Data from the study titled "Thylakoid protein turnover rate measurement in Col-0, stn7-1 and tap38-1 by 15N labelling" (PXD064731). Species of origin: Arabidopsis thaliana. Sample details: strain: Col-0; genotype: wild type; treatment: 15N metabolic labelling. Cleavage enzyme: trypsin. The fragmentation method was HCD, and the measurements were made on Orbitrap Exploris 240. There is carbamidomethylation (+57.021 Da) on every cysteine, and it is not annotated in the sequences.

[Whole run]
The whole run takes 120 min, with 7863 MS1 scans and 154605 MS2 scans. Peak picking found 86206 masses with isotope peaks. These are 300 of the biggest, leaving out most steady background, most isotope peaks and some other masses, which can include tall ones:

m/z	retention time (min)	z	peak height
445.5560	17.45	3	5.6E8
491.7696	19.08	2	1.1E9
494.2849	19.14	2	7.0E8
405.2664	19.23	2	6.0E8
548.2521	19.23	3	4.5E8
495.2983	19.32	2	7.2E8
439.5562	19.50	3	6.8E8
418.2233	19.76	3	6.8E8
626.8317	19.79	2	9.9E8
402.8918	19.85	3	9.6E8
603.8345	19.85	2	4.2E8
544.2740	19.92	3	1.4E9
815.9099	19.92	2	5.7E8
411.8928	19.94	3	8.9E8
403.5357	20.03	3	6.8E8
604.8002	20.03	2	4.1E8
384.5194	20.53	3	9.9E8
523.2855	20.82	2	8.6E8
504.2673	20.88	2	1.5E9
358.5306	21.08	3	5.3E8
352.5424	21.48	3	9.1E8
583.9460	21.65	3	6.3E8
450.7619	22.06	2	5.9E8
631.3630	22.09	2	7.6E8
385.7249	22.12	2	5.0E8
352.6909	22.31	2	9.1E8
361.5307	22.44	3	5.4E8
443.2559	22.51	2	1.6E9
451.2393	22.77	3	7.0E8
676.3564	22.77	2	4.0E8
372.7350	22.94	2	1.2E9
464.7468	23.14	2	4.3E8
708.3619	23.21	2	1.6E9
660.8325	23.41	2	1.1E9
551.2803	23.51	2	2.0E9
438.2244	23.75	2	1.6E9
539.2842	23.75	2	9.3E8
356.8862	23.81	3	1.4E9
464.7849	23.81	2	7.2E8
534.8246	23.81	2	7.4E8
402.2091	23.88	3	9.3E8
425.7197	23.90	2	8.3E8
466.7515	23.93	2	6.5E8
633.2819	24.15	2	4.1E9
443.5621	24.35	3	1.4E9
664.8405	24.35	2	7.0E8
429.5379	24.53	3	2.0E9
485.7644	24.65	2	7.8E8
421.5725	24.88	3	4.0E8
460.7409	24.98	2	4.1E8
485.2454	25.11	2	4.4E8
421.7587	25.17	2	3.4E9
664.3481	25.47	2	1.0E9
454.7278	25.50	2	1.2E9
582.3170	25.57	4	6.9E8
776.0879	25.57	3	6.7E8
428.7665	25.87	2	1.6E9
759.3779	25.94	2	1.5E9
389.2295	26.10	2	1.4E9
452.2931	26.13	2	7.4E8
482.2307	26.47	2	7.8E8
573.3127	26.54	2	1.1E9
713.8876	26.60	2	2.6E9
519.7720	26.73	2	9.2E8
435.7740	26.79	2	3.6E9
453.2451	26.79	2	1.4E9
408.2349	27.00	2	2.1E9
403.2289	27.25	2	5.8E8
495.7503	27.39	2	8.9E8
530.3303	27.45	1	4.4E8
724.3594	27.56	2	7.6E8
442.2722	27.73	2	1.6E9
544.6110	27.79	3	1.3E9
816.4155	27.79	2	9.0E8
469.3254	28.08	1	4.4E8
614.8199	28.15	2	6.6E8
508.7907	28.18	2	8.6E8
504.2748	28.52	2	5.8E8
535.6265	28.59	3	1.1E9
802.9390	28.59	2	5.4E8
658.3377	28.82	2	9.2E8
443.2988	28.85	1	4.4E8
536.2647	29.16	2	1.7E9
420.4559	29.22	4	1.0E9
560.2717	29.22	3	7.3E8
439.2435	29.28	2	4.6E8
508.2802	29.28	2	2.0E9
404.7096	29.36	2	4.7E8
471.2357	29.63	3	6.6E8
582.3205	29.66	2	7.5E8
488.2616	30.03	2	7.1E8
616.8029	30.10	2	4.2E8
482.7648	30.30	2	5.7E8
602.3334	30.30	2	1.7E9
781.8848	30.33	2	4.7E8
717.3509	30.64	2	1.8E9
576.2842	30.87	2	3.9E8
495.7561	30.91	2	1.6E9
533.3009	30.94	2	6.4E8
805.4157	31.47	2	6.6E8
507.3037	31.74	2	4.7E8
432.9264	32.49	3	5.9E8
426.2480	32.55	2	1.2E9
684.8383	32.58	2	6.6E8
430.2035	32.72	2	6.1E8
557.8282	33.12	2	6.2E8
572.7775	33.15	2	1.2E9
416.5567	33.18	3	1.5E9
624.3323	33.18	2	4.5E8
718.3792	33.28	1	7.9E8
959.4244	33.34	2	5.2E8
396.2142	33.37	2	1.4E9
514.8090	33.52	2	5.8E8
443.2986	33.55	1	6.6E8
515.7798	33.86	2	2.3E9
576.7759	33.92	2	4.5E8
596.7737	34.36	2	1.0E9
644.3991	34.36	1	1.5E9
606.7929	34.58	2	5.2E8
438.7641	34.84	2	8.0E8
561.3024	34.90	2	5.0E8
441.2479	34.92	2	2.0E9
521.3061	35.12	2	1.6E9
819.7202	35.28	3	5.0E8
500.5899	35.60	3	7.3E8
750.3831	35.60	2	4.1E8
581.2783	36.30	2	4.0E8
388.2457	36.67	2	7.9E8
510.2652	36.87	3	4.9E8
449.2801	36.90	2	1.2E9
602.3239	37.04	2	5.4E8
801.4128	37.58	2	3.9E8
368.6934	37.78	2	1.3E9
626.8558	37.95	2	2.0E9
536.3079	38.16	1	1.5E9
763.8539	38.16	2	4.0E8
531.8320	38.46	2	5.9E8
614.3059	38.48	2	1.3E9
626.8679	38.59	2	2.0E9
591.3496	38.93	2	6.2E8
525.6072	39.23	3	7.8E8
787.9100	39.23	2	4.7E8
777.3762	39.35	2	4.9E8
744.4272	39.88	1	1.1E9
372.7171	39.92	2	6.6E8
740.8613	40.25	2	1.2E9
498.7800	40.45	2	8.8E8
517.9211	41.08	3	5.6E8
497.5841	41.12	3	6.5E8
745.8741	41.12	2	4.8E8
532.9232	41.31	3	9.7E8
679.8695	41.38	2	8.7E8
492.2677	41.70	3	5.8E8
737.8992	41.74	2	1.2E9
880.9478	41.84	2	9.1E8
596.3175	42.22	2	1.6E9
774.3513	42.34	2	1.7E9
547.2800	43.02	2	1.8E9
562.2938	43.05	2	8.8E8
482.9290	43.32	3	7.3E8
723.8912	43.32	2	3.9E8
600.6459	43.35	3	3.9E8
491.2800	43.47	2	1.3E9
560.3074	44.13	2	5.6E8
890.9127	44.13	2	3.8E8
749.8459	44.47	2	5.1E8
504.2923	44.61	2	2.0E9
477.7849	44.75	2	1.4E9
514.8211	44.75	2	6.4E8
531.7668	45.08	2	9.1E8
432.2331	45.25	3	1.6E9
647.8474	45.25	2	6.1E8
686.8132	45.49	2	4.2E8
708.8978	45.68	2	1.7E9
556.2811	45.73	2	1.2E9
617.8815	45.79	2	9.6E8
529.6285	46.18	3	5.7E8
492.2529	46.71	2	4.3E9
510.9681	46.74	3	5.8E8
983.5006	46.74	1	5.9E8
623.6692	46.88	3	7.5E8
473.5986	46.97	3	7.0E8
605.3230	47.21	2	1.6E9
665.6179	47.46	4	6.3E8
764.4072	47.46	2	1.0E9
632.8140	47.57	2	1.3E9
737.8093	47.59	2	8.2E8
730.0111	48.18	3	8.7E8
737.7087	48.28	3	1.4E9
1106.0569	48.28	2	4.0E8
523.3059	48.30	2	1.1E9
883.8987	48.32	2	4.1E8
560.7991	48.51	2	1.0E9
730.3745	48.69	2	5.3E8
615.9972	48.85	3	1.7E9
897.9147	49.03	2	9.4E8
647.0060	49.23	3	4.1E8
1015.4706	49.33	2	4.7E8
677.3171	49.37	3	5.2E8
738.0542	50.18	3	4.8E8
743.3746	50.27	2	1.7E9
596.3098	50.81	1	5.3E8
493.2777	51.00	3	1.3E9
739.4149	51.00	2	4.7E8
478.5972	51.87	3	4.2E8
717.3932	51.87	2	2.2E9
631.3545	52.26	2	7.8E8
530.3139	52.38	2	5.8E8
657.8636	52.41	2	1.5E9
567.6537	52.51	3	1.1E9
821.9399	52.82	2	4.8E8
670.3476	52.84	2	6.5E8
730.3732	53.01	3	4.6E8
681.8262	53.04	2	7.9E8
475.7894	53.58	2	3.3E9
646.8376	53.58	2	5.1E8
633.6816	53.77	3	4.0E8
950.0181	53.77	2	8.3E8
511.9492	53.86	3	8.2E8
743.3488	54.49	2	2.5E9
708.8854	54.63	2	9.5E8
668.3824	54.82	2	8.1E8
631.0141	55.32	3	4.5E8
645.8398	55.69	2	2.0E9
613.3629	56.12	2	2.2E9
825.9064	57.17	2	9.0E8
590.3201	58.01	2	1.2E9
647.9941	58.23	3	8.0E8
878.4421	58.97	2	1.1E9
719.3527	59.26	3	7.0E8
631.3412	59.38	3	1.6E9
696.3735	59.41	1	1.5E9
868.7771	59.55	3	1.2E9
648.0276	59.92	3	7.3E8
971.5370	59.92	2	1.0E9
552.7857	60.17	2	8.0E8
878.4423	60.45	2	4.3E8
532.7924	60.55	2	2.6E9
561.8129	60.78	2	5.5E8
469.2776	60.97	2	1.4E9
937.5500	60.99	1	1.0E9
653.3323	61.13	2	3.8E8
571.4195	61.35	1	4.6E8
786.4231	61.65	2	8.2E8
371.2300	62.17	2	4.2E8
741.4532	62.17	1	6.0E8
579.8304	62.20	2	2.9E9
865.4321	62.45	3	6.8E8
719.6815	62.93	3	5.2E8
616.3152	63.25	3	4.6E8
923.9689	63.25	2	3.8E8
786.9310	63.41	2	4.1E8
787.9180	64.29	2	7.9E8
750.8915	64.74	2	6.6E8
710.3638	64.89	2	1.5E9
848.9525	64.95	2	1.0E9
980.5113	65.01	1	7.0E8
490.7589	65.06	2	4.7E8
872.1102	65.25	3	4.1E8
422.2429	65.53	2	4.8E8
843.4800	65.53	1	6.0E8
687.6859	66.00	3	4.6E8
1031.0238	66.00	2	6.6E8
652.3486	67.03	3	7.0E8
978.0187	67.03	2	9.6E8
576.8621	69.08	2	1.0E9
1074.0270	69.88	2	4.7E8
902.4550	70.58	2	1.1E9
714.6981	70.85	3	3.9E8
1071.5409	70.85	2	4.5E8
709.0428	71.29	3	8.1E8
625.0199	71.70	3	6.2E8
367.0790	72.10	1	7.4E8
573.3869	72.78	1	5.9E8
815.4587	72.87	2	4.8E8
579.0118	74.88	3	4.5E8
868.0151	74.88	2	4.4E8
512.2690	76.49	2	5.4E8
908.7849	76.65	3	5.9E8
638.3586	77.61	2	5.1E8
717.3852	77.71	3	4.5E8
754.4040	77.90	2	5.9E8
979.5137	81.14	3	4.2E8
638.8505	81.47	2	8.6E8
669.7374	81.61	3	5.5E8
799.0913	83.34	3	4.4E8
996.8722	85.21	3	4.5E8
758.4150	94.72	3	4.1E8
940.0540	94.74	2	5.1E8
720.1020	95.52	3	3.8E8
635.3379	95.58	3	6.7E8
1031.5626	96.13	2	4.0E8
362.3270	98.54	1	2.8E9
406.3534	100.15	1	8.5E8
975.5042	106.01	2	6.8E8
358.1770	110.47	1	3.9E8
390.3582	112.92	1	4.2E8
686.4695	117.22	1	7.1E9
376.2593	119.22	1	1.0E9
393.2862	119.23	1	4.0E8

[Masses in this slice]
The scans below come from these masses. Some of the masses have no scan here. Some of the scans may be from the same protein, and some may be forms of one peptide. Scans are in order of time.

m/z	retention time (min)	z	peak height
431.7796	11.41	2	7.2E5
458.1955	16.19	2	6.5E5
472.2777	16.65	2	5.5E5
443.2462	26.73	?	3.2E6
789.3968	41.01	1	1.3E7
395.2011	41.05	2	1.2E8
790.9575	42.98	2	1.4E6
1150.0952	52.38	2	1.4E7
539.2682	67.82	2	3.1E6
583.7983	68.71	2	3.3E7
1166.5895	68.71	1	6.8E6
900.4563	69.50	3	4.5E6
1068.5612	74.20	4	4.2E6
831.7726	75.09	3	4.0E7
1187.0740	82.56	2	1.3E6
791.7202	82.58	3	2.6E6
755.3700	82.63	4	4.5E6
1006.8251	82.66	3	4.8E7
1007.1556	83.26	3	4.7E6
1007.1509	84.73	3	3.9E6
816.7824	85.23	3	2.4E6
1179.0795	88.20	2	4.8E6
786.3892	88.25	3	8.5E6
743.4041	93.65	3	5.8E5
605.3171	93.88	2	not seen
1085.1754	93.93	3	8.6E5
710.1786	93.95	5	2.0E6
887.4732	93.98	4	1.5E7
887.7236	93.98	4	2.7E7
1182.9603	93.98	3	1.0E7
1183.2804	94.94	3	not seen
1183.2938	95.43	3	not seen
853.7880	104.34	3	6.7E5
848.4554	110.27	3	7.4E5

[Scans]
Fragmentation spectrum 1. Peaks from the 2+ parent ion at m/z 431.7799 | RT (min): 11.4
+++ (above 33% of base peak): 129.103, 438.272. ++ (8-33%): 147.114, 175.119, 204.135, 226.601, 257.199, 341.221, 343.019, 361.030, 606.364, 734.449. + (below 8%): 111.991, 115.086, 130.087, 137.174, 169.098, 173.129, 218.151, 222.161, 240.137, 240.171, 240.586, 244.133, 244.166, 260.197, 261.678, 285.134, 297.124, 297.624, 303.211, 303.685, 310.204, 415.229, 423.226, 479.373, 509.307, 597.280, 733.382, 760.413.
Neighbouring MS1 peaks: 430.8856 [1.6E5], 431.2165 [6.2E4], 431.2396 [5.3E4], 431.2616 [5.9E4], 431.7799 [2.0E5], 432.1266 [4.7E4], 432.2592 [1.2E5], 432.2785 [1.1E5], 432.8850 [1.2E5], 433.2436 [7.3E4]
Fragment annotation: 147.114 (y1 +K), 244.166 (y2 +P), 341.221 (y3 +P), 438.272 (y4 +P), 509.307 (y5 +A), 606.364 (y6 +P), 303.685 (y6^2), 734.449 (y7 +K), 257.199 (b2 +KK), 261.678 (b5^2 +PAP), 310.204 (b6^2 +P), 129.103 (y1-H2O), 130.087 (y1-NH3), 240.171 (b2-NH3)
Likeliest peptide: KKPAPPPK
Probability correct: 99%
Protein: Chlorophyll a-b binding protein CP29.3, chloroplastic (LHCB4.3, Q9S7W1)

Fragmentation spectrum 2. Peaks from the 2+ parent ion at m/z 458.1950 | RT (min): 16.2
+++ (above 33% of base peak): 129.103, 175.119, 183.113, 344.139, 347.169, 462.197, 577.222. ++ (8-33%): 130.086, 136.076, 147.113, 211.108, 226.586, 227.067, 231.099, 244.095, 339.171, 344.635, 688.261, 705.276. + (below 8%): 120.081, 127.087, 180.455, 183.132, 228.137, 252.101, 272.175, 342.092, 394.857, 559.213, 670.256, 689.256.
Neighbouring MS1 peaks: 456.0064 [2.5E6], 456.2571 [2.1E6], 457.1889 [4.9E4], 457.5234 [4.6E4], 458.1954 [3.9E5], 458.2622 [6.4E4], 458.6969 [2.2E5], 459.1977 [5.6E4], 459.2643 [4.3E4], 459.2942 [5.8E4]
Fragment annotation: 175.119 (y1 +R), 347.169 (y3 +GD), 462.197 (y4 +D), 577.222 (y5 +D), 705.276 (y6 +Q), 211.108 (b2 +[-17.0265]-QV), 339.171 (b3 +Q), 559.213 (y5-H2O), 688.261 (y6-NH3), 344.139 (y6-H2O^2), 344.635 (y6-NH3^2), 183.113 (a2), 228.137 (int VQ), 244.095 (int QD)
Likeliest peptide: [-17.0265]-QVQDDGDR
Probability correct: 99%
Protein: Chlorophyll a-b binding protein CP29.3, chloroplastic (LHCB4.3, Q9S7W1)

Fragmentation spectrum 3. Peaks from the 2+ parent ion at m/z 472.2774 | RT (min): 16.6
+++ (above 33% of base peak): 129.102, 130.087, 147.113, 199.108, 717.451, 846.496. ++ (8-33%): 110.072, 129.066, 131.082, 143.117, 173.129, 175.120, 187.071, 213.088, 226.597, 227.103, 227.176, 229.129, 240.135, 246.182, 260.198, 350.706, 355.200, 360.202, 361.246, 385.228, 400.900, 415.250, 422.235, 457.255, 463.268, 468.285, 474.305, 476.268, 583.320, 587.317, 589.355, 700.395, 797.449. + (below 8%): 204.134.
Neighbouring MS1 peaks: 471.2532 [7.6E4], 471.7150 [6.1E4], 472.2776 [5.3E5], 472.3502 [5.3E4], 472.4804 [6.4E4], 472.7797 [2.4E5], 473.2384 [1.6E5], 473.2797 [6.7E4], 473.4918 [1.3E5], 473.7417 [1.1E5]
Fragment annotation: 147.113 (y1 +K), 260.198 (y2 +L), 361.246 (y3 +T), 476.268 (y4 +D), 589.355 (y5 +L), 717.451 (y6 +K), 846.496 (y7 +E), 227.103 (b2 +PE), 355.200 (b3 +K), 468.285 (b4 +L), 583.320 (b5 +D), 797.449 (b7 +TL), 129.102 (y1-H2O), 130.087 (y1-NH3), 199.108 (a2), 463.268 (p-H2O^2)
Likeliest peptide: PEKLDTLK
Probability correct: 99%
Protein: Chlorophyll a-b binding protein CP29.3, chloroplastic (LHCB4.3, Q9S7W1)

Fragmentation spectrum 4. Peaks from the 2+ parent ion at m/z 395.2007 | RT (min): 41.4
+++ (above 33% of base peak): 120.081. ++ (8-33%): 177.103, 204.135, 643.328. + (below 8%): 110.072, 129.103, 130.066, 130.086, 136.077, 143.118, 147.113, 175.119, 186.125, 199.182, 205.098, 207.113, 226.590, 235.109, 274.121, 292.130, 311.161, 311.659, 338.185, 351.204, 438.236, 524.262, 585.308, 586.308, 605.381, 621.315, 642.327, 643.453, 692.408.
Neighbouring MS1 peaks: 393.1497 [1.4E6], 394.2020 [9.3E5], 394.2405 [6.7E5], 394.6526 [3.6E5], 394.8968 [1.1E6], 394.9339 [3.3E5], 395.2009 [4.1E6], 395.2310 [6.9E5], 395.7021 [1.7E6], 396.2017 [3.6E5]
Fragment annotation: 147.113 (y1 +K), 204.135 (y2 +G), 351.204 (y3 +F), 438.236 (y4 +S), 585.308 (y5 +F), 642.327 (y6 +G), 205.098 (b2 +FG), 129.103 (y1-H2O), 130.086 (y1-NH3), 186.125 (y2-H2O), 177.103 (a2), 207.113 (int FS-CO), 235.109 (int FS), 274.121 (int GFS-H2O), 292.130 (int GFS), 120.081 (imm F)
Likeliest peptide: FGFSFGK
Probability correct: 99%
Protein: Chlorophyll a-b binding protein CP29.3, chloroplastic (LHCB4.3, Q9S7W1)

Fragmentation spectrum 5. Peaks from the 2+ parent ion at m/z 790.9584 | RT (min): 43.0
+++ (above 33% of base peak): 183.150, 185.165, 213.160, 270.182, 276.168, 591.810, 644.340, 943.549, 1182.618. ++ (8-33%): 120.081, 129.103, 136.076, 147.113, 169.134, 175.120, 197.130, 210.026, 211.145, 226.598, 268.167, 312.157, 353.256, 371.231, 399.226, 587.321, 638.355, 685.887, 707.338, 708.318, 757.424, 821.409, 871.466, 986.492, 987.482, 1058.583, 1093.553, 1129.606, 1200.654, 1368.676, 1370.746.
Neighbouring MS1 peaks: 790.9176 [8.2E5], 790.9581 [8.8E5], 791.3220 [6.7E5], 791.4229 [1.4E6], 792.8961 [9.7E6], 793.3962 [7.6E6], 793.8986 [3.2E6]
Fragment annotation: 147.113 (y1 +K), 943.549 (y8), 1058.583 (y9 +D), 1129.606 (y10 +A), 1200.654 (y11 +A), 1370.746 (y13 +GL), 685.887 (y13^2), 211.145 (b2 +PL), 268.167 (b3 +G), 638.355 (b7), 129.103 (y1-H2O), 183.150 (a2), 371.231 (int EKL)
Likeliest peptide: PLGLAADPEKLDTLK
Probability correct: 99%
Protein: Chlorophyll a-b binding protein CP29.3, chloroplastic (LHCB4.3, Q9S7W1)

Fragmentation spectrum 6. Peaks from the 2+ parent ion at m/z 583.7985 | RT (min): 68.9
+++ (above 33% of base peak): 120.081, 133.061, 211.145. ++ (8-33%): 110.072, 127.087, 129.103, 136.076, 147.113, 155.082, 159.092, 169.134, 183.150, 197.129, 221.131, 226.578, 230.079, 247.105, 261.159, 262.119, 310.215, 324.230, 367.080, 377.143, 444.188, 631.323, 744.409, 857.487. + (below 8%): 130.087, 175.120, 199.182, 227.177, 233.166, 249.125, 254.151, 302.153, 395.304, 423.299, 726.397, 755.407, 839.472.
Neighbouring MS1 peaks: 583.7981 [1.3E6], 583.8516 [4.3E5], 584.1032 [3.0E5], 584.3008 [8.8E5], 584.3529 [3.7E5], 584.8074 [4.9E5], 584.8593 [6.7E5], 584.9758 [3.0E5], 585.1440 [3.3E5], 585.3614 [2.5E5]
Fragment annotation: 133.061 (y1 +N), 247.105 (y2 +N), 155.082 (b2 +GP), 254.151 (b3 +V), 230.079 (y2-NH3), 377.143 (y3-NH3), 755.407 (b8-H2O), 127.087 (a2), 120.081 (imm F)
Likeliest peptide: GPVSFLATFNN
Probability correct: 90%
Protein: Chlorophyll a-b binding protein CP29.3, chloroplastic (LHCB4.3, Q9S7W1)

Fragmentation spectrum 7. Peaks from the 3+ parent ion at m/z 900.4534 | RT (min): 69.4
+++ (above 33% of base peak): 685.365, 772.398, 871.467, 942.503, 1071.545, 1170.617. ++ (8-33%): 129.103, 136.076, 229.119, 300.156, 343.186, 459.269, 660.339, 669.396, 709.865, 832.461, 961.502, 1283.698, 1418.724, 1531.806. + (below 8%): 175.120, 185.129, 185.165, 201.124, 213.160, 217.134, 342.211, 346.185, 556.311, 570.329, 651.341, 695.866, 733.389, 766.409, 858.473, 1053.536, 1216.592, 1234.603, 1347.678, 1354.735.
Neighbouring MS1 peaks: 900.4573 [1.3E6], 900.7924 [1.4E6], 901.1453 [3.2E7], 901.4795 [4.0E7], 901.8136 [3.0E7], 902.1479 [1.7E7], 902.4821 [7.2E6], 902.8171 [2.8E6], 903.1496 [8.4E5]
Fragment annotation: 858.473 (y8), 651.341 (b12^2), 129.103 (y1-H2O), 201.124 (y2-NH3), 556.311 (y5-NH3), 1283.698 (b12-H2O), 217.134 (a2), 136.076 (imm Y)
Likeliest peptide: PFGLGKPAEYLQYDFDGLDQNLAK
Probability correct: 55%
Also possible: anything else - 45%
Protein: Chlorophyll a-b binding protein CP29.3, chloroplastic (LHCB4.3, Q9S7W1), if the peptide is right

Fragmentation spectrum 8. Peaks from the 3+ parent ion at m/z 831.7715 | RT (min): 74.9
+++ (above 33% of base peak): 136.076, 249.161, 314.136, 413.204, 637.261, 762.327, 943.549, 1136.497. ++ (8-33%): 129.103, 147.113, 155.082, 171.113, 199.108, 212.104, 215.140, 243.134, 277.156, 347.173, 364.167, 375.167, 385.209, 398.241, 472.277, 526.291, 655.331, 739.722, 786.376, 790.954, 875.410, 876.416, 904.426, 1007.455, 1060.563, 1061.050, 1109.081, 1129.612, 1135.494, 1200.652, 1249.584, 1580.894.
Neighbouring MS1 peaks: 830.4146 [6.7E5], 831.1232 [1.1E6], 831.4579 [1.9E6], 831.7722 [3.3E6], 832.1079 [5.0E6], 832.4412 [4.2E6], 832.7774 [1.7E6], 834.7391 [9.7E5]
Against scan 5, the neutral mass is about 912.39 Da heavier. The peaks in common include scan 5's y1, y8, y10 and y11.
Fragment annotation: 147.113 (y1 +K), 943.549 (y8), 472.277 (y8^2), 1129.612 (y10 +AD), 1200.652 (y11 +A), 1580.894 (y15), 790.954 (y15^2), 1060.563 (y20^2), 1109.081 (y21^2 +P), 739.722 (y21^3), 277.156 (b2 +IY), 129.103 (y1-H2O), 249.161 (a2), 212.104 (int PGG), 375.167 (int YPGG), 637.261 (int PGGYFD), 136.076 (imm Y)
Likeliest peptide: IYPGGYFDPLGLAADPEKLDTLK
Probability correct: 90%
Protein: Chlorophyll a-b binding protein CP29.3, chloroplastic (LHCB4.3, Q9S7W1)

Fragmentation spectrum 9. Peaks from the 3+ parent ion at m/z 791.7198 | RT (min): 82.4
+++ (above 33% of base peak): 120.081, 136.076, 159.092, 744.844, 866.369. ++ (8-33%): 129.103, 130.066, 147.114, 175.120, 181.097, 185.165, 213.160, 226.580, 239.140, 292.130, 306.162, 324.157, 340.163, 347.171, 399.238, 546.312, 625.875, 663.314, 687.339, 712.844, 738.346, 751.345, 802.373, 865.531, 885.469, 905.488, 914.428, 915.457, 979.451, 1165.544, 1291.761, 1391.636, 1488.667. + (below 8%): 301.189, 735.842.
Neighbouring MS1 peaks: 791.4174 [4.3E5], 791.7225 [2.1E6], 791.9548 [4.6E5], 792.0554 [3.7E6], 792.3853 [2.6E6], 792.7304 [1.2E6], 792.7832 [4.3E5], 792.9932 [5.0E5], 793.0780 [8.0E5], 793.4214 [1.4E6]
Fragment annotation: 175.120 (y1 +R), 347.171 (y3 +GD), 751.345 (y7), 866.369 (y8 +D), 979.451 (y9 +L), 1165.544 (y10 +W), 1391.636 (y12 +PE), 1488.667 (y13 +P), 744.844 (y13^2), 914.428 (y17^2), 213.160 (b2 +LV), 399.238 (b3 +W), 546.312 (b4 +F), 885.469 (b8), 802.373 (y8-CH4SO), 915.457 (y9-CH4SO), 712.844 (y13-CH4SO^2), 735.842 (y13-H2O^2), 185.165 (a2), 324.157 (int PPE), 340.163 (int PGAN), 738.346 (int PPEWLD), 120.081 (imm F), 159.092 (imm W)
Likeliest peptide: LVWFPGANPPEWLDGSM[+15.9949]IGDR
Probability correct: 99%
Protein: Chlorophyll a-b binding protein CP29.3, chloroplastic (LHCB4.3, Q9S7W1)

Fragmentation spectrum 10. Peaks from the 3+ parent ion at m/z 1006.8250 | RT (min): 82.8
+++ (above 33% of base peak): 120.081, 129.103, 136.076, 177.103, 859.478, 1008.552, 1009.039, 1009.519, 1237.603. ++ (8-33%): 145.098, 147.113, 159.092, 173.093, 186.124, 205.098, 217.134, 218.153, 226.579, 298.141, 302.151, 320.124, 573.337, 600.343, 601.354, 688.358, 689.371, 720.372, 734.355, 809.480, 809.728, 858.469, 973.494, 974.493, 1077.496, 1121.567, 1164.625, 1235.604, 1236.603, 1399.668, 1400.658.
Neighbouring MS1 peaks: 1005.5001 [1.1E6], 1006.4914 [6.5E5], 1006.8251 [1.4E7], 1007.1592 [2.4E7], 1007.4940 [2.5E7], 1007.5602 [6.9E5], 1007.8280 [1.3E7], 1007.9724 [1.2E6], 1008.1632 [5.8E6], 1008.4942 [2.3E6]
Fragment annotation: 147.113 (y1 +K), 218.153 (y2 +A), 573.337 (y5 +QNL), 688.358 (y6 +D), 858.469 (y8 +GL), 973.494 (y9 +D), 1235.604 (y11 +DF), 205.098 (b2 +GF), 320.124 (b3 +D), 734.355 (b7), 129.103 (y1-H2O), 177.103 (a2), 298.141 (int PAE), 302.151 (int PFG), 120.081 (imm F), 136.076 (imm Y), 974.493 (y9 13C)
Likeliest peptide: GFDPFGLGKPAEYLQYDFDGLDQNLAK
Probability correct: 90%
Protein: Chlorophyll a-b binding protein CP29.3, chloroplastic (LHCB4.3, Q9S7W1)

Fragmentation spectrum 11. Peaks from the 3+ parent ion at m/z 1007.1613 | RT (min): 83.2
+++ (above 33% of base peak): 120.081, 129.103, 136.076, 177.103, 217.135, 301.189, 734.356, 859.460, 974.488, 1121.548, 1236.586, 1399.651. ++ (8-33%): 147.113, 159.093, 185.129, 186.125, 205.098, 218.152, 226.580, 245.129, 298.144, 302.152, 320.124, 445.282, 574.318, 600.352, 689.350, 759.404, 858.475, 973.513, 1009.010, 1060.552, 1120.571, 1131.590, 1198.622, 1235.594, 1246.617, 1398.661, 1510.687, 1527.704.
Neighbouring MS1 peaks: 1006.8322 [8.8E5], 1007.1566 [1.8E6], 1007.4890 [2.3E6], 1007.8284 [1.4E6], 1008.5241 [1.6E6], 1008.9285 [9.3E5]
Compared with scan 10, the neutral mass is about 1.01 Da heavier. Recurring here: scan 10's b2, b3, b7, y1 and y2. Shifted by that mass: scan 10's y6 to 689.350, y8 to 859.460, y9 to 974.488, y11 to 1236.586.
Fragment annotation: 147.113 (y1 +K), 218.152 (y2 +A), 445.282 (y4 +NL), 574.318 (y5 +Q[+0.9840]), 689.350 (y6 +D), 859.460 (y8 +GL), 974.488 (y9 +D), 1121.548 (y10 +F), 1236.586 (y11 +D), 1399.651 (y12 +Y), 1527.704 (y13 +Q), 205.098 (b2 +GF), 320.124 (b3 +D), 734.356 (b7), 129.103 (y1-H2O), 1510.687 (y13-NH3), 177.103 (a2), 185.129 (int LA), 186.125 (int GK), 217.135 (int PF-CO), 245.129 (int PF), 298.144 (int PAE), 302.152 (int PFG), 600.352 (int PFGLGK), 120.081 (imm F), 136.076 (imm Y)
Likeliest peptide: GFDPFGLGKPAEYLQYDFDGLDQ[+0.9840]NLAK
Probability correct: 90%
Also possible: GFDPFGLGKPAEYLQYDFDGLDQN[+0.9840]LAK - 5%
The doubt is over which residue is modified.
Protein: Chlorophyll a-b binding protein CP29.3, chloroplastic (LHCB4.3, Q9S7W1)

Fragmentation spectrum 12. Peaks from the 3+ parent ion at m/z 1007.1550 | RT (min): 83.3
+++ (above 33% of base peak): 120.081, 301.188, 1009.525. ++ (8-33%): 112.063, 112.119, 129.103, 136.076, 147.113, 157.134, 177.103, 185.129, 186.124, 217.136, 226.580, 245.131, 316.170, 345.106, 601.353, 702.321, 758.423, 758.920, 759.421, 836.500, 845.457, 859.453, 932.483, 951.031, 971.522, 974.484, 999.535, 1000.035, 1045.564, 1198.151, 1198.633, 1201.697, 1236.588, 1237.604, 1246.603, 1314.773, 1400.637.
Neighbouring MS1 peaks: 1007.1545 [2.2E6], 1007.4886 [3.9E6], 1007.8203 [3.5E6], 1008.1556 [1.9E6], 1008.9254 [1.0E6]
Fragment annotation: 147.113 (y1 +K), 859.453 (y8), 974.484 (y9 +D), 1236.588 (y11 +DF), 129.103 (y1-H2O), 177.103 (a2), 120.081 (imm F), 136.076 (imm Y)
Likeliest peptide: GFDPFGLGKPAEYLQYDFDGLDQ[+0.9840]NLAK
Probability correct: 30%
Also possible: GFDPFGLGKPAEYLQYDFDGLDQN[+0.9840]LAK - 25%; anything else - 45%
The doubt is over which residue is modified.
Protein: Chlorophyll a-b binding protein CP29.3, chloroplastic (LHCB4.3, Q9S7W1), if the peptide is right

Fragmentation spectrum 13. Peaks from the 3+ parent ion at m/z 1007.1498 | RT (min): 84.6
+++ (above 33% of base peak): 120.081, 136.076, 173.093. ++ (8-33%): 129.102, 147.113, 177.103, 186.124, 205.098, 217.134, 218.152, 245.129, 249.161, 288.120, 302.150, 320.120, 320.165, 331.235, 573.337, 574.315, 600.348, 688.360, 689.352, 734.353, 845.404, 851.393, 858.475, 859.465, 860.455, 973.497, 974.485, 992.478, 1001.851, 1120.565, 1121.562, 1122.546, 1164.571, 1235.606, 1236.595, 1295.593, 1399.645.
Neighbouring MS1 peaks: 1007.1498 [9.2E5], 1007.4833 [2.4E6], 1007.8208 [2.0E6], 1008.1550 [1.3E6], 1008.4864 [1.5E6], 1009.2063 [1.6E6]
Fragment annotation: 147.113 (y1 +K), 218.152 (y2 +A), 331.235 (y3 +L), 573.337 (y5 +QN), 688.360 (y6 +D), 858.475 (y8 +GL), 973.497 (y9 +D), 1120.565 (y10 +F), 205.098 (b2 +GF), 734.353 (b7), 129.102 (y1-H2O), 177.103 (a2), 186.124 (int GK), 217.134 (int PF-CO), 245.129 (int PF), 302.150 (int PFG), 600.348 (int PFGLGK), 120.081 (imm F), 136.076 (imm Y)
Likeliest peptide: GFDPFGLGKPAEYLQ[+0.9840]YDFDGLDQNLAK
Probability correct: 25%
Also possible: GFDPFGLGKPAEYLQYDFDGLDQNLAK via the M+1 peak - 15%; GFDPFGLGKPAEYLQYDFDGLDQN[+0.9840]LAK - 15%; GFDPFGLGKPAEYLQYDFDGLDQ[+0.9840]NLAK - 10%; anything else - 35%
Protein: Chlorophyll a-b binding protein CP29.3, chloroplastic (LHCB4.3, Q9S7W1), if the peptide is right

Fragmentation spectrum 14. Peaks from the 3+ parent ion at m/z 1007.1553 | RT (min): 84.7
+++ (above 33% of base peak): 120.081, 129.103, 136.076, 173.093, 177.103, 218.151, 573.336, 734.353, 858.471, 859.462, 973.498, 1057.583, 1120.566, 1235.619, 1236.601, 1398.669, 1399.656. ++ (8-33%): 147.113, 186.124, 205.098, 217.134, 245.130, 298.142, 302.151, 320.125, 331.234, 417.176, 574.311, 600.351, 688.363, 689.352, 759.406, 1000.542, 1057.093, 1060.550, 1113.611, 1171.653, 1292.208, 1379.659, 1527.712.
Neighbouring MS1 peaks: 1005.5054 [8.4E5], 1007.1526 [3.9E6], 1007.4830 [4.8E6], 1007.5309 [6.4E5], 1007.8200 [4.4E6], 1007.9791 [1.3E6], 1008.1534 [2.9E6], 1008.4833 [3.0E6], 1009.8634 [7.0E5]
Same precursor as scan 11, but 2 min later. A modification may sit on another residue here, which would move the fragments between the two sites. Recurring here: scan 11's b2, b3, b7, y1, y2 and y13.
Fragment annotation: 147.113 (y1 +K), 218.151 (y2 +A), 331.234 (y3 +L), 573.336 (y5 +QN), 688.363 (y6 +D), 858.471 (y8 +GL), 973.498 (y9 +D), 1120.566 (y10 +F), 1398.669 (y12 +YD), 1527.712 (y13 +Q[+0.9840]), 205.098 (b2 +GF), 320.125 (b3 +D), 417.176 (b4 +P), 734.353 (b7 +FGL), 1379.659 (b13), 129.103 (y1-H2O), 1399.656 (y25-NH3^2), 177.103 (a2), 186.124 (int GK), 217.134 (int PF-CO), 245.130 (int PF), 298.142 (int PAE), 302.151 (int PFG), 600.351 (int PFGLGK), 120.081 (imm F), 136.076 (imm Y)
Likeliest peptide: GFDPFGLGKPAEYLQ[+0.9840]YDFDGLDQNLAK
Probability correct: 70%
Also possible: GFDPFGLGKPAEYLQYDFDGLDQNLAK via the M+1 peak - 25%
Deamidation and a 13C precursor both add about 1 Da.
Protein: Chlorophyll a-b binding protein CP29.3, chloroplastic (LHCB4.3, Q9S7W1)

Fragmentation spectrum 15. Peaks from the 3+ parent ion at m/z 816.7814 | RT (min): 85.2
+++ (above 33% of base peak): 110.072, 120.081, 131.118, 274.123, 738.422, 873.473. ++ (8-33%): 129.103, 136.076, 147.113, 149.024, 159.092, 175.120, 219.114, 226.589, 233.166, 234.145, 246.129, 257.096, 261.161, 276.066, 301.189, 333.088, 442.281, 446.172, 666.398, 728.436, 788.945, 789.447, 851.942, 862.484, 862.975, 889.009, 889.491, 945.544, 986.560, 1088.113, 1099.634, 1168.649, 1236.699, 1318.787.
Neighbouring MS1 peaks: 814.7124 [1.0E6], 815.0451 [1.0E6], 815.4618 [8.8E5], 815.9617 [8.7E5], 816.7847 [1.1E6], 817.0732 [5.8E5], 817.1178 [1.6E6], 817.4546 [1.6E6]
Fragment annotation: 147.113 (y1 +K), 234.145 (y2 +S), 873.473 (y9), 986.560 (y10 +I), 1099.634 (y11 +L), 1236.699 (y12 +H), 889.009 (y17^2), 945.544 (y18^2 +L), 1088.113 (y21^2 +DGI), 274.123 (b2 +IC), 446.172 (b4 +DG), 129.103 (y1-H2O), 246.129 (a2), 333.088 (int CDG), 110.072 (imm H)
Likeliest peptide: ICDGILNLLEAHLIPAASLAESK
Probability correct: 90%
Protein: 14-3-3-like protein GF14 upsilon (GRF5, P42645)

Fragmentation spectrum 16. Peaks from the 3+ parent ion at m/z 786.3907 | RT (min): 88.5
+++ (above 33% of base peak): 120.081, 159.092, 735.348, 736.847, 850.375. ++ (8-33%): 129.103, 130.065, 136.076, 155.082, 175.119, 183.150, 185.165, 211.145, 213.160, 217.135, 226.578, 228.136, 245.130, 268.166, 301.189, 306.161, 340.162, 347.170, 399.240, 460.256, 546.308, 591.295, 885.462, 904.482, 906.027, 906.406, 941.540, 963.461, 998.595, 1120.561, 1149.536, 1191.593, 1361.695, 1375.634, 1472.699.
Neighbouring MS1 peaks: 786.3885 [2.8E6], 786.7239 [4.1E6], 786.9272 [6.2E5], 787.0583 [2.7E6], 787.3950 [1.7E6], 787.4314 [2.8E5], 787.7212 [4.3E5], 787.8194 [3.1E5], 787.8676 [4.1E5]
Relative to scan 9, the neutral mass is about 15.99 Da lighter. Shared peaks include scan 9's b2, b3, b4, b8, y1 and y3. Shifted by that mass: scan 9's y7 to 735.348, y8 to 850.375, y9 to 963.461, y10 to 1149.536, y12 to 1375.634.
Fragment annotation: 175.119 (y1 +R), 347.170 (y3 +GD), 460.256 (y4 +I), 591.295 (y5 +M), 735.348 (y7 +GS), 850.375 (y8 +D), 963.461 (y9 +L), 1149.536 (y10 +W), 1375.634 (y12 +PE), 1472.699 (y13 +P), 736.847 (y13^2), 213.160 (b2 +LV), 399.240 (b3 +W), 546.308 (b4 +F), 885.462 (b8), 1191.593 (b11-NH3), 185.165 (a2), 155.082 (int PG), 217.135 (int FP-CO), 245.130 (int FP), 340.162 (int PGAN), 120.081 (imm F), 159.092 (imm W)
Likeliest peptide: LVWFPGANPPEWLDGSMIGDR
Probability correct: 99%
Protein: Chlorophyll a-b binding protein CP29.3, chloroplastic (LHCB4.3, Q9S7W1)

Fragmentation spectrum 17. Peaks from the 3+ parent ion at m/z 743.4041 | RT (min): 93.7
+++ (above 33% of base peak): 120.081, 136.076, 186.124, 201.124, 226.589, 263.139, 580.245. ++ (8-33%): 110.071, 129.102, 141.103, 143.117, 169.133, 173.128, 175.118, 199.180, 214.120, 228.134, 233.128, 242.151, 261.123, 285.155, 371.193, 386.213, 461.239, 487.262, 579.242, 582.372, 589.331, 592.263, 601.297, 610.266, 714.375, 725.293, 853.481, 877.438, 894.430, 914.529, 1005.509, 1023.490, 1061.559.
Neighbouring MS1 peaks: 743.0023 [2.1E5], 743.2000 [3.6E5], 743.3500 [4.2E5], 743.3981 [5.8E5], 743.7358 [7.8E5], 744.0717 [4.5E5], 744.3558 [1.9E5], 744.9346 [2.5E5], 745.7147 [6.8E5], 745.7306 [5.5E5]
Fragment annotation: 263.139 (y2 +PF), 461.239 (y4 +PT), 589.331 (y5 +K), 1005.509 (y9), 214.120 (b2 +NV), 285.155 (b3 +A), 853.481 (b9), 186.124 (a2), 228.134 (int VAG), 371.193 (int IQE), 120.081 (imm F)
Likeliest peptide: NVAGDIIGIIQESSEIKPTPF
Probability correct: 90%
Protein: Chlorophyll a-b binding protein CP29.3, chloroplastic (LHCB4.3, Q9S7W1)

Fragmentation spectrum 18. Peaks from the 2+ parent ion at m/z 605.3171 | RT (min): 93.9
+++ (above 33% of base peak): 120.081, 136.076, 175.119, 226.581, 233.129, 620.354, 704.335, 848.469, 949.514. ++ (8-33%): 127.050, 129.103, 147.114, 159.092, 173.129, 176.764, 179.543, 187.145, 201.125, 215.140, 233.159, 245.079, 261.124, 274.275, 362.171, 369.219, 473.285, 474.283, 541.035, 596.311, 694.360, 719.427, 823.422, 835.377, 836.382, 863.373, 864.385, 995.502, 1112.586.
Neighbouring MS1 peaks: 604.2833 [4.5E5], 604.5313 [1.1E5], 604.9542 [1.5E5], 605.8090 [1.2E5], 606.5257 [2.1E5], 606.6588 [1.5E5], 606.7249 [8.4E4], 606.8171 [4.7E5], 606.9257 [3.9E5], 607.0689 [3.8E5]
Fragment annotation: 175.119 (y1 +R), 473.285 (y4 +GIQ), 620.354 (y5 +F), 719.427 (y6 +V), 848.469 (y7 +E), 949.514 (y8 +T), 1112.586 (y9 +Y), 261.124 (b2 +PY), 362.171 (b3 +T), 233.129 (a2), 596.311 (p-H2O^2), 120.081 (imm F), 136.076 (imm Y)
Likeliest peptide: PYTEVFGIQR
Probability correct: 99%
Protein: Chlorophyll a-b binding protein CP29.3, chloroplastic (LHCB4.3, Q9S7W1)

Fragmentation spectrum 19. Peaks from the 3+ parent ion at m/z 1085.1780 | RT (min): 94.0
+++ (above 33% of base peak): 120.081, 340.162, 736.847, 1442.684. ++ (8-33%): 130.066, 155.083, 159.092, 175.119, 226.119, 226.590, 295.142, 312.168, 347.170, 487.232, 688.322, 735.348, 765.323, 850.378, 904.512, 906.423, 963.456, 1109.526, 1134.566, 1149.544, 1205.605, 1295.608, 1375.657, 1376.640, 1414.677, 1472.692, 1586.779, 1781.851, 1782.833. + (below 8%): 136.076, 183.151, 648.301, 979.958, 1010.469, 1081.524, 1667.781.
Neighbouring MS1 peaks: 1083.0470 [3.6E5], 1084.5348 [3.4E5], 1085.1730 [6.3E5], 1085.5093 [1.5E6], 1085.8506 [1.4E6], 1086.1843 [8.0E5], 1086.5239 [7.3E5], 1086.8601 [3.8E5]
Compared with scan 16, the neutral mass is about 896.36 Da heavier. Recurring here: scan 16's y3, y7, y8, y9, y10, y12, y13 and y13^2. Moved by the same mass: that scan's b2 to 1109.526 (b10 here), b3 to 1295.608 (b11 here), b4 to 1442.684 (b12 here), b8 to 1781.851 (b16 here).
Fragment annotation: 175.119 (y1 +R), 347.170 (y3 +GD), 735.348 (y7), 850.378 (y8 +D), 963.456 (y9 +L), 1149.544 (y10 +W), 1375.657 (y12 +PE), 688.322 (y12^2), 1472.692 (y13 +P), 736.847 (y13^2), 906.423 (y17^2), 979.958 (y18^2 +F), 1010.469 (b9), 1109.526 (b10 +V), 1295.608 (b11 +W), 648.301 (b11^2), 1442.684 (b12 +F), 1667.781 (b15 +PGA), 1781.851 (b16 +N), 1414.677 (a12), 155.083 (int PG), 226.119 (int PGA), 340.162 (int PGAN), 120.081 (imm F), 159.092 (imm W)
Likeliest peptide: [-17.0265]-QVQDDGDRLVWFPGANPPEWLDGSMIGDR
Probability correct: 90%
Protein: Chlorophyll a-b binding protein CP29.3, chloroplastic (LHCB4.3, Q9S7W1)

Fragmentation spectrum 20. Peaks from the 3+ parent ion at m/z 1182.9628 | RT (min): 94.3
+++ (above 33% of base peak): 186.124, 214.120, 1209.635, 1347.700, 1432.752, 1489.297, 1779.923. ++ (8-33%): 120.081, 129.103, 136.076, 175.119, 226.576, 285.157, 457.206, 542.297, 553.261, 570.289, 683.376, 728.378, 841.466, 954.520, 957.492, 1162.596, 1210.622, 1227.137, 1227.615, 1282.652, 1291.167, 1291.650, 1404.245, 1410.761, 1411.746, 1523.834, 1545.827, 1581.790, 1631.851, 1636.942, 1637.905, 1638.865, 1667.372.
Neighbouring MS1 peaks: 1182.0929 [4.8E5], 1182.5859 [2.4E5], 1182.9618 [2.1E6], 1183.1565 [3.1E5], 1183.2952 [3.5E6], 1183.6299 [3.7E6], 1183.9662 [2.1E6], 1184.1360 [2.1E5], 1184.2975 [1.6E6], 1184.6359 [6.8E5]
Relative to scan 17, the neutral mass is about 1318.68 Da heavier. Recurring here: that scan's b2 and b3. Shifted by that mass: that scan's y2 to 1581.790 (y13 here), y4 to 1779.923 (y15 here).
Fragment annotation: 175.119 (y1 +R), 1209.635 (y10), 1581.790 (y13 +PFQ), 1779.923 (y15 +PT), 954.520 (y16^2 +K), 1162.596 (y20^2), 1227.137 (y21^2 +E), 1291.167 (y22^2 +Q), 1347.700 (y23^2 +I), 1404.245 (y24^2 +I), 1432.752 (y25^2 +G), 1489.297 (y26^2 +I), 1545.827 (y27^2 +I), 1631.851 (y29^2 +GD), 1667.372 (y30^2 +A), 214.120 (b2 +NV), 285.157 (b3 +A), 457.206 (b5 +GD), 570.289 (b6 +I), 683.376 (b7 +I), 1282.652 (y22-NH3^2), 553.261 (b6-NH3), 186.124 (a2), 542.297 (a6), 120.081 (imm F), 136.076 (imm Y)
Likeliest peptide: NVAGDIIGIIQESSEIKPTPFQPYTEVFGIQR
Probability correct: 90%
Protein: Chlorophyll a-b binding protein CP29.3, chloroplastic (LHCB4.3, Q9S7W1)

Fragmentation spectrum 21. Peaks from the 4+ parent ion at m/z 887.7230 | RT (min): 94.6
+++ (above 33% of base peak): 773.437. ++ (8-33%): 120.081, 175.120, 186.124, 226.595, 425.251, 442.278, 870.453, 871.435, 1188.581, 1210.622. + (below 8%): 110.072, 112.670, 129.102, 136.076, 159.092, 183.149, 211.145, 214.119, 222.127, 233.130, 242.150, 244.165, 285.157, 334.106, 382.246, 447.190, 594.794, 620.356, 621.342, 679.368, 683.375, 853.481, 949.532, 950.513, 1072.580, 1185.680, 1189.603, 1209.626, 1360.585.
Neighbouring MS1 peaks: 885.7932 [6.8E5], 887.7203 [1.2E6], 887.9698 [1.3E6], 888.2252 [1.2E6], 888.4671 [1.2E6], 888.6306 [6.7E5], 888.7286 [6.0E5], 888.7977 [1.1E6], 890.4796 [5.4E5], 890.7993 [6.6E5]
Fragment annotation: 175.120 (y1 +R), 620.356 (y5), 1209.626 (y10), 214.119 (b2 +NV), 285.157 (b3 +A), 683.375 (b7), 853.481 (b9 +GI), 949.532 (b10-NH3), 186.124 (a2), 120.081 (imm F), 136.076 (imm Y), 1210.622 (y10 13C)
Likeliest peptide: NVAGDIIGIIQESSEIKPTPFQPYTEVFGIQR via the M+1 peak
Probability correct: 55%
Also possible: anything else - 45%
Protein: Chlorophyll a-b binding protein CP29.3, chloroplastic (LHCB4.3, Q9S7W1), if the peptide is right

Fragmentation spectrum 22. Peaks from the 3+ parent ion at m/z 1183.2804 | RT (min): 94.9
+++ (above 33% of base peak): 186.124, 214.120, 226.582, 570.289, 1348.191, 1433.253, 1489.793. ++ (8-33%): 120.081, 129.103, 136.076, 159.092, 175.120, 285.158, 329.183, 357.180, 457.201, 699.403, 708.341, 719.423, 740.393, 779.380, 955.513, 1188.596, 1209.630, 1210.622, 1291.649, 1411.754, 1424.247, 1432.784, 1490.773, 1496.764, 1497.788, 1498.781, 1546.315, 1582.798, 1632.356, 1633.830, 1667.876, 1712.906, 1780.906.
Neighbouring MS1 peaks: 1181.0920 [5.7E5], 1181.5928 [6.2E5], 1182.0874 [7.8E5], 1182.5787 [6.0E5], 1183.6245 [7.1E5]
Compared with scan 20, the neutral mass is about 0.95 Da heavier. Recurring here: that scan's b2, b3, b5, b6, y1 and y10. Moved by the same mass, divided by the ion's charge: that scan's y15 to 1780.906, y22^2 to 1291.649, y23^2 to 1348.191, y25^2 to 1433.253, y26^2 to 1489.793.
Fragment annotation: 175.120 (y1 +R), 719.423 (y6), 1209.630 (y10), 1582.798 (y13 +PFQ[+0.9840]), 1780.906 (y15 +PT), 1291.649 (y22^2), 1348.191 (y23^2 +I), 1433.253 (y25^2 +GI), 1489.793 (y26^2 +I), 1546.315 (y27^2 +I), 1632.356 (y29^2 +GD), 1667.876 (y30^2 +A), 214.120 (b2 +NV), 285.158 (b3 +A), 457.201 (b5 +GD), 570.289 (b6 +I), 740.393 (b8 +IG), 1424.247 (y25-H2O^2), 186.124 (a2), 357.180 (int AGDI), 120.081 (imm F), 136.076 (imm Y)
Likeliest peptide: NVAGDIIGIIQESSEIKPTPFQ[+0.9840]PYTEVFGIQR
Probability correct: 80%
Also possible: anything else - 20%
Protein: Chlorophyll a-b binding protein CP29.3, chloroplastic (LHCB4.3, Q9S7W1), if the peptide is right

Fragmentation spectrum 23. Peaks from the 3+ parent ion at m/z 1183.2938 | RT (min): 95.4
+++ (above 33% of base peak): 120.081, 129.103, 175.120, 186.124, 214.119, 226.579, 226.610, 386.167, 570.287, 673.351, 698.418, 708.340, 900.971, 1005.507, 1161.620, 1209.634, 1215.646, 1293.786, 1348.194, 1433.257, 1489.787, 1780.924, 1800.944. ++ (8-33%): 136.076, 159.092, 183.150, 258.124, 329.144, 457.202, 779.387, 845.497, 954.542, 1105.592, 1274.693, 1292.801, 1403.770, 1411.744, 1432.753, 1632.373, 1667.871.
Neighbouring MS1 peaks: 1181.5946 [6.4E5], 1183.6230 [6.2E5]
Relative to scan 20, this peptide measures about 0.99 Da heavier. Shared peaks include that scan's b2, b5, b6, y1 and y10. Moved by the same mass, divided by the ion's charge: scan 20's y15 to 1780.924, y23^2 to 1348.194, y25^2 to 1433.257, y26^2 to 1489.787, y29^2 to 1632.373.
Fragment annotation: 175.120 (y1 +R), 1209.634 (y10), 1780.924 (y15), 1348.194 (y23^2), 1433.257 (y25^2 +GI), 1489.787 (y26^2 +I), 1632.373 (y29^2 +GDI), 1667.871 (y30^2 +A), 214.119 (b2 +NV), 457.202 (b5 +AGD), 570.287 (b6 +I), 1105.592 (b21^2), 1161.620 (b22-NH3^2), 186.124 (a2), 120.081 (imm F), 136.076 (imm Y)
Likeliest peptide: NVAGDIIGIIQESSEIKPTPFQ[+0.9840]PYTEVFGIQR
Probability correct: 80%
Also possible: anything else - 20%
Protein: Chlorophyll a-b binding protein CP29.3, chloroplastic (LHCB4.3, Q9S7W1), if the peptide is right

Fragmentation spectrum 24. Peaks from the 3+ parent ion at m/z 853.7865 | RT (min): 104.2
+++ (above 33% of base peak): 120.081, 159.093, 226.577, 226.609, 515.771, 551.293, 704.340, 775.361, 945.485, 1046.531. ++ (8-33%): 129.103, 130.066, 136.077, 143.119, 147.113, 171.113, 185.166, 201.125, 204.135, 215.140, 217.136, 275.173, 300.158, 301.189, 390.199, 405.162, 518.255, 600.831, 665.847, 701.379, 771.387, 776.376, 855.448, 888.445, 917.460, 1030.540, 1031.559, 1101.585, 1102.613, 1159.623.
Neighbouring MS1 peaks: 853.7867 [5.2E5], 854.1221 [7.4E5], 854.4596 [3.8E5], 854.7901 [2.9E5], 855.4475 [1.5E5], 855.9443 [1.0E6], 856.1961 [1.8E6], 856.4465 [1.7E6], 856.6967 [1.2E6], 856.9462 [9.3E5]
Fragment annotation: 147.113 (y1 +K), 204.135 (y2 +G), 275.173 (y3 +A), 390.199 (y4 +D), 518.255 (y5 +Q), 704.340 (y6 +W), 945.485 (y9 +GIA), 1046.531 (y10 +T), 1159.623 (y11 +L), 405.162 (b3 +WAM[+15.9949]), 917.460 (b9), 1030.540 (b10 +I), 1101.585 (b11 +A), 129.103 (y1-H2O), 771.387 (b7-H2O), 143.119 (int LG-CO), 171.113 (int LG), 215.140 (int TL), 300.158 (int AVE), 159.093 (imm W)
Likeliest peptide: WAM[+15.9949]LGTLGAIAVEALTGIAWQDAGK
Probability correct: 99%
Protein: Chlorophyll a-b binding protein CP29.3, chloroplastic (LHCB4.3, Q9S7W1)

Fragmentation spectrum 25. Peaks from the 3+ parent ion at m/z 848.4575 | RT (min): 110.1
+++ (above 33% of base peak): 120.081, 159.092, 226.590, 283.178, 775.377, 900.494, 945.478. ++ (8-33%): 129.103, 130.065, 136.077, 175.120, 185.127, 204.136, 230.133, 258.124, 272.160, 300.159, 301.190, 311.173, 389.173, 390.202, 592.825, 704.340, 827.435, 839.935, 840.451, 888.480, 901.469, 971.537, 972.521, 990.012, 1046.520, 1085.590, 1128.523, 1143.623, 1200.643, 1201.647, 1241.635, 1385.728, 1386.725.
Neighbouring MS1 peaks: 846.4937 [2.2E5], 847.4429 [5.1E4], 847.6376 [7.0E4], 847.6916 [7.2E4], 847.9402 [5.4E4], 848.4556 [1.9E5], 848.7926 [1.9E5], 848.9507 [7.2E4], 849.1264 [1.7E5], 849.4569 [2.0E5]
Against scan 24, the neutral mass is about 15.99 Da lighter. The peaks in common include scan 24's y2, y4, y6, y9 and y10. Shifted by that mass: scan 24's b3 to 389.173, b9 to 901.469, b11 to 1085.590.
Fragment annotation: 204.136 (y2 +GK), 390.202 (y4 +DA), 704.340 (y6 +WQ), 775.377 (y7 +A), 888.480 (y8 +I), 945.478 (y9 +G), 1046.520 (y10 +T), 1143.623 (y23^2), 258.124 (b2 +WA), 389.173 (b3 +M), 901.469 (b9), 1085.590 (b11 +IA), 129.103 (y1-H2O), 230.133 (a2), 272.160 (int LGT), 300.159 (int AVE), 159.092 (imm W)
Likeliest peptide: WAMLGTLGAIAVEALTGIAWQDAGK
Probability correct: 90%
Protein: Chlorophyll a-b binding protein CP29.3, chloroplastic (LHCB4.3, Q9S7W1)

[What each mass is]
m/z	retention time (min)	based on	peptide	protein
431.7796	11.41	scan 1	KKPAPPPK	LHCB4.3
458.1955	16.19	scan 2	[-17.0265]-QVQDDGDR	LHCB4.3
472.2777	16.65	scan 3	PEKLDTLK	LHCB4.3
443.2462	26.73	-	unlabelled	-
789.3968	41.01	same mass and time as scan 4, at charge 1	FGFSFGK	LHCB4.3
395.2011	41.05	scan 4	FGFSFGK	LHCB4.3
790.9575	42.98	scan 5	PLGLAADPEKLDTLK	LHCB4.3
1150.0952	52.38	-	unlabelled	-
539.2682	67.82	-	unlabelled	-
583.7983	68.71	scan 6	GPVSFLATFNN	LHCB4.3
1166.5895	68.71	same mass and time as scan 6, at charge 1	GPVSFLATFNN	LHCB4.3
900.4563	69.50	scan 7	PFGLGKPAEYLQYDFDGLDQNLAK (uncertain)	LHCB4.3, if the peptide is right
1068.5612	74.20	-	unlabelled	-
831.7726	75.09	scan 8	IYPGGYFDPLGLAADPEKLDTLK	LHCB4.3
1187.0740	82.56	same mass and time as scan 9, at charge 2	LVWFPGANPPEWLDGSM[+15.9949]IGDR	LHCB4.3
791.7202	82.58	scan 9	LVWFPGANPPEWLDGSM[+15.9949]IGDR	LHCB4.3
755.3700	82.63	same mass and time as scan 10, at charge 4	GFDPFGLGKPAEYLQYDFDGLDQNLAK	LHCB4.3
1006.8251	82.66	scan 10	GFDPFGLGKPAEYLQYDFDGLDQNLAK	LHCB4.3
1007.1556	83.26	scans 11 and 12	GFDPFGLGKPAEYLQYDFDGLDQ[+0.9840]NLAK (site uncertain)	LHCB4.3
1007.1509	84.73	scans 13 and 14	GFDPFGLGKPAEYLQ[+0.9840]YDFDGLDQNLAK (uncertain)	LHCB4.3
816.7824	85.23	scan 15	ICDGILNLLEAHLIPAASLAESK	GRF5
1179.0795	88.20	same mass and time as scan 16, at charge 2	LVWFPGANPPEWLDGSMIGDR	LHCB4.3
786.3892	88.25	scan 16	LVWFPGANPPEWLDGSMIGDR	LHCB4.3
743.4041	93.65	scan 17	NVAGDIIGIIQESSEIKPTPF	LHCB4.3
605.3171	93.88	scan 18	PYTEVFGIQR	LHCB4.3
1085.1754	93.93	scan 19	[-17.0265]-QVQDDGDRLVWFPGANPPEWLDGSMIGDR	LHCB4.3
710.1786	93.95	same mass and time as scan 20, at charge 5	NVAGDIIGIIQESSEIKPTPFQPYTEVFGIQR	LHCB4.3
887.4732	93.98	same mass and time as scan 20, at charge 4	NVAGDIIGIIQESSEIKPTPFQPYTEVFGIQR	LHCB4.3
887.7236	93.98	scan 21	NVAGDIIGIIQESSEIKPTPFQPYTEVFGIQR via the M+1 peak (uncertain)	LHCB4.3, if the peptide is right
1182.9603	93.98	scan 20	NVAGDIIGIIQESSEIKPTPFQPYTEVFGIQR	LHCB4.3
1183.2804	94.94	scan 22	NVAGDIIGIIQESSEIKPTPFQ[+0.9840]PYTEVFGIQR (uncertain)	LHCB4.3, if the peptide is right
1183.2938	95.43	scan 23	NVAGDIIGIIQESSEIKPTPFQ[+0.9840]PYTEVFGIQR (uncertain)	LHCB4.3, if the peptide is right
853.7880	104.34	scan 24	WAM[+15.9949]LGTLGAIAVEALTGIAWQDAGK	LHCB4.3
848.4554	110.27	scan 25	WAMLGTLGAIAVEALTGIAWQDAGK	LHCB4.3

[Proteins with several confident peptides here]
- Scans 1, 2, 3, 4, 5, 6, 8, 9, 10, 11, 14, 16, 17, 18, 19, 20, 24 and 25: 14 peptides of Chlorophyll a-b binding protein CP29.3, chloroplastic (LHCB4.3, Q9S7W1). These scans cover residues 31-45, 49-136, 147-171, 217-239 and 266-276 of its 276 residues. Scans 7, 12, 13, 21, 22 and 23 may belong here too.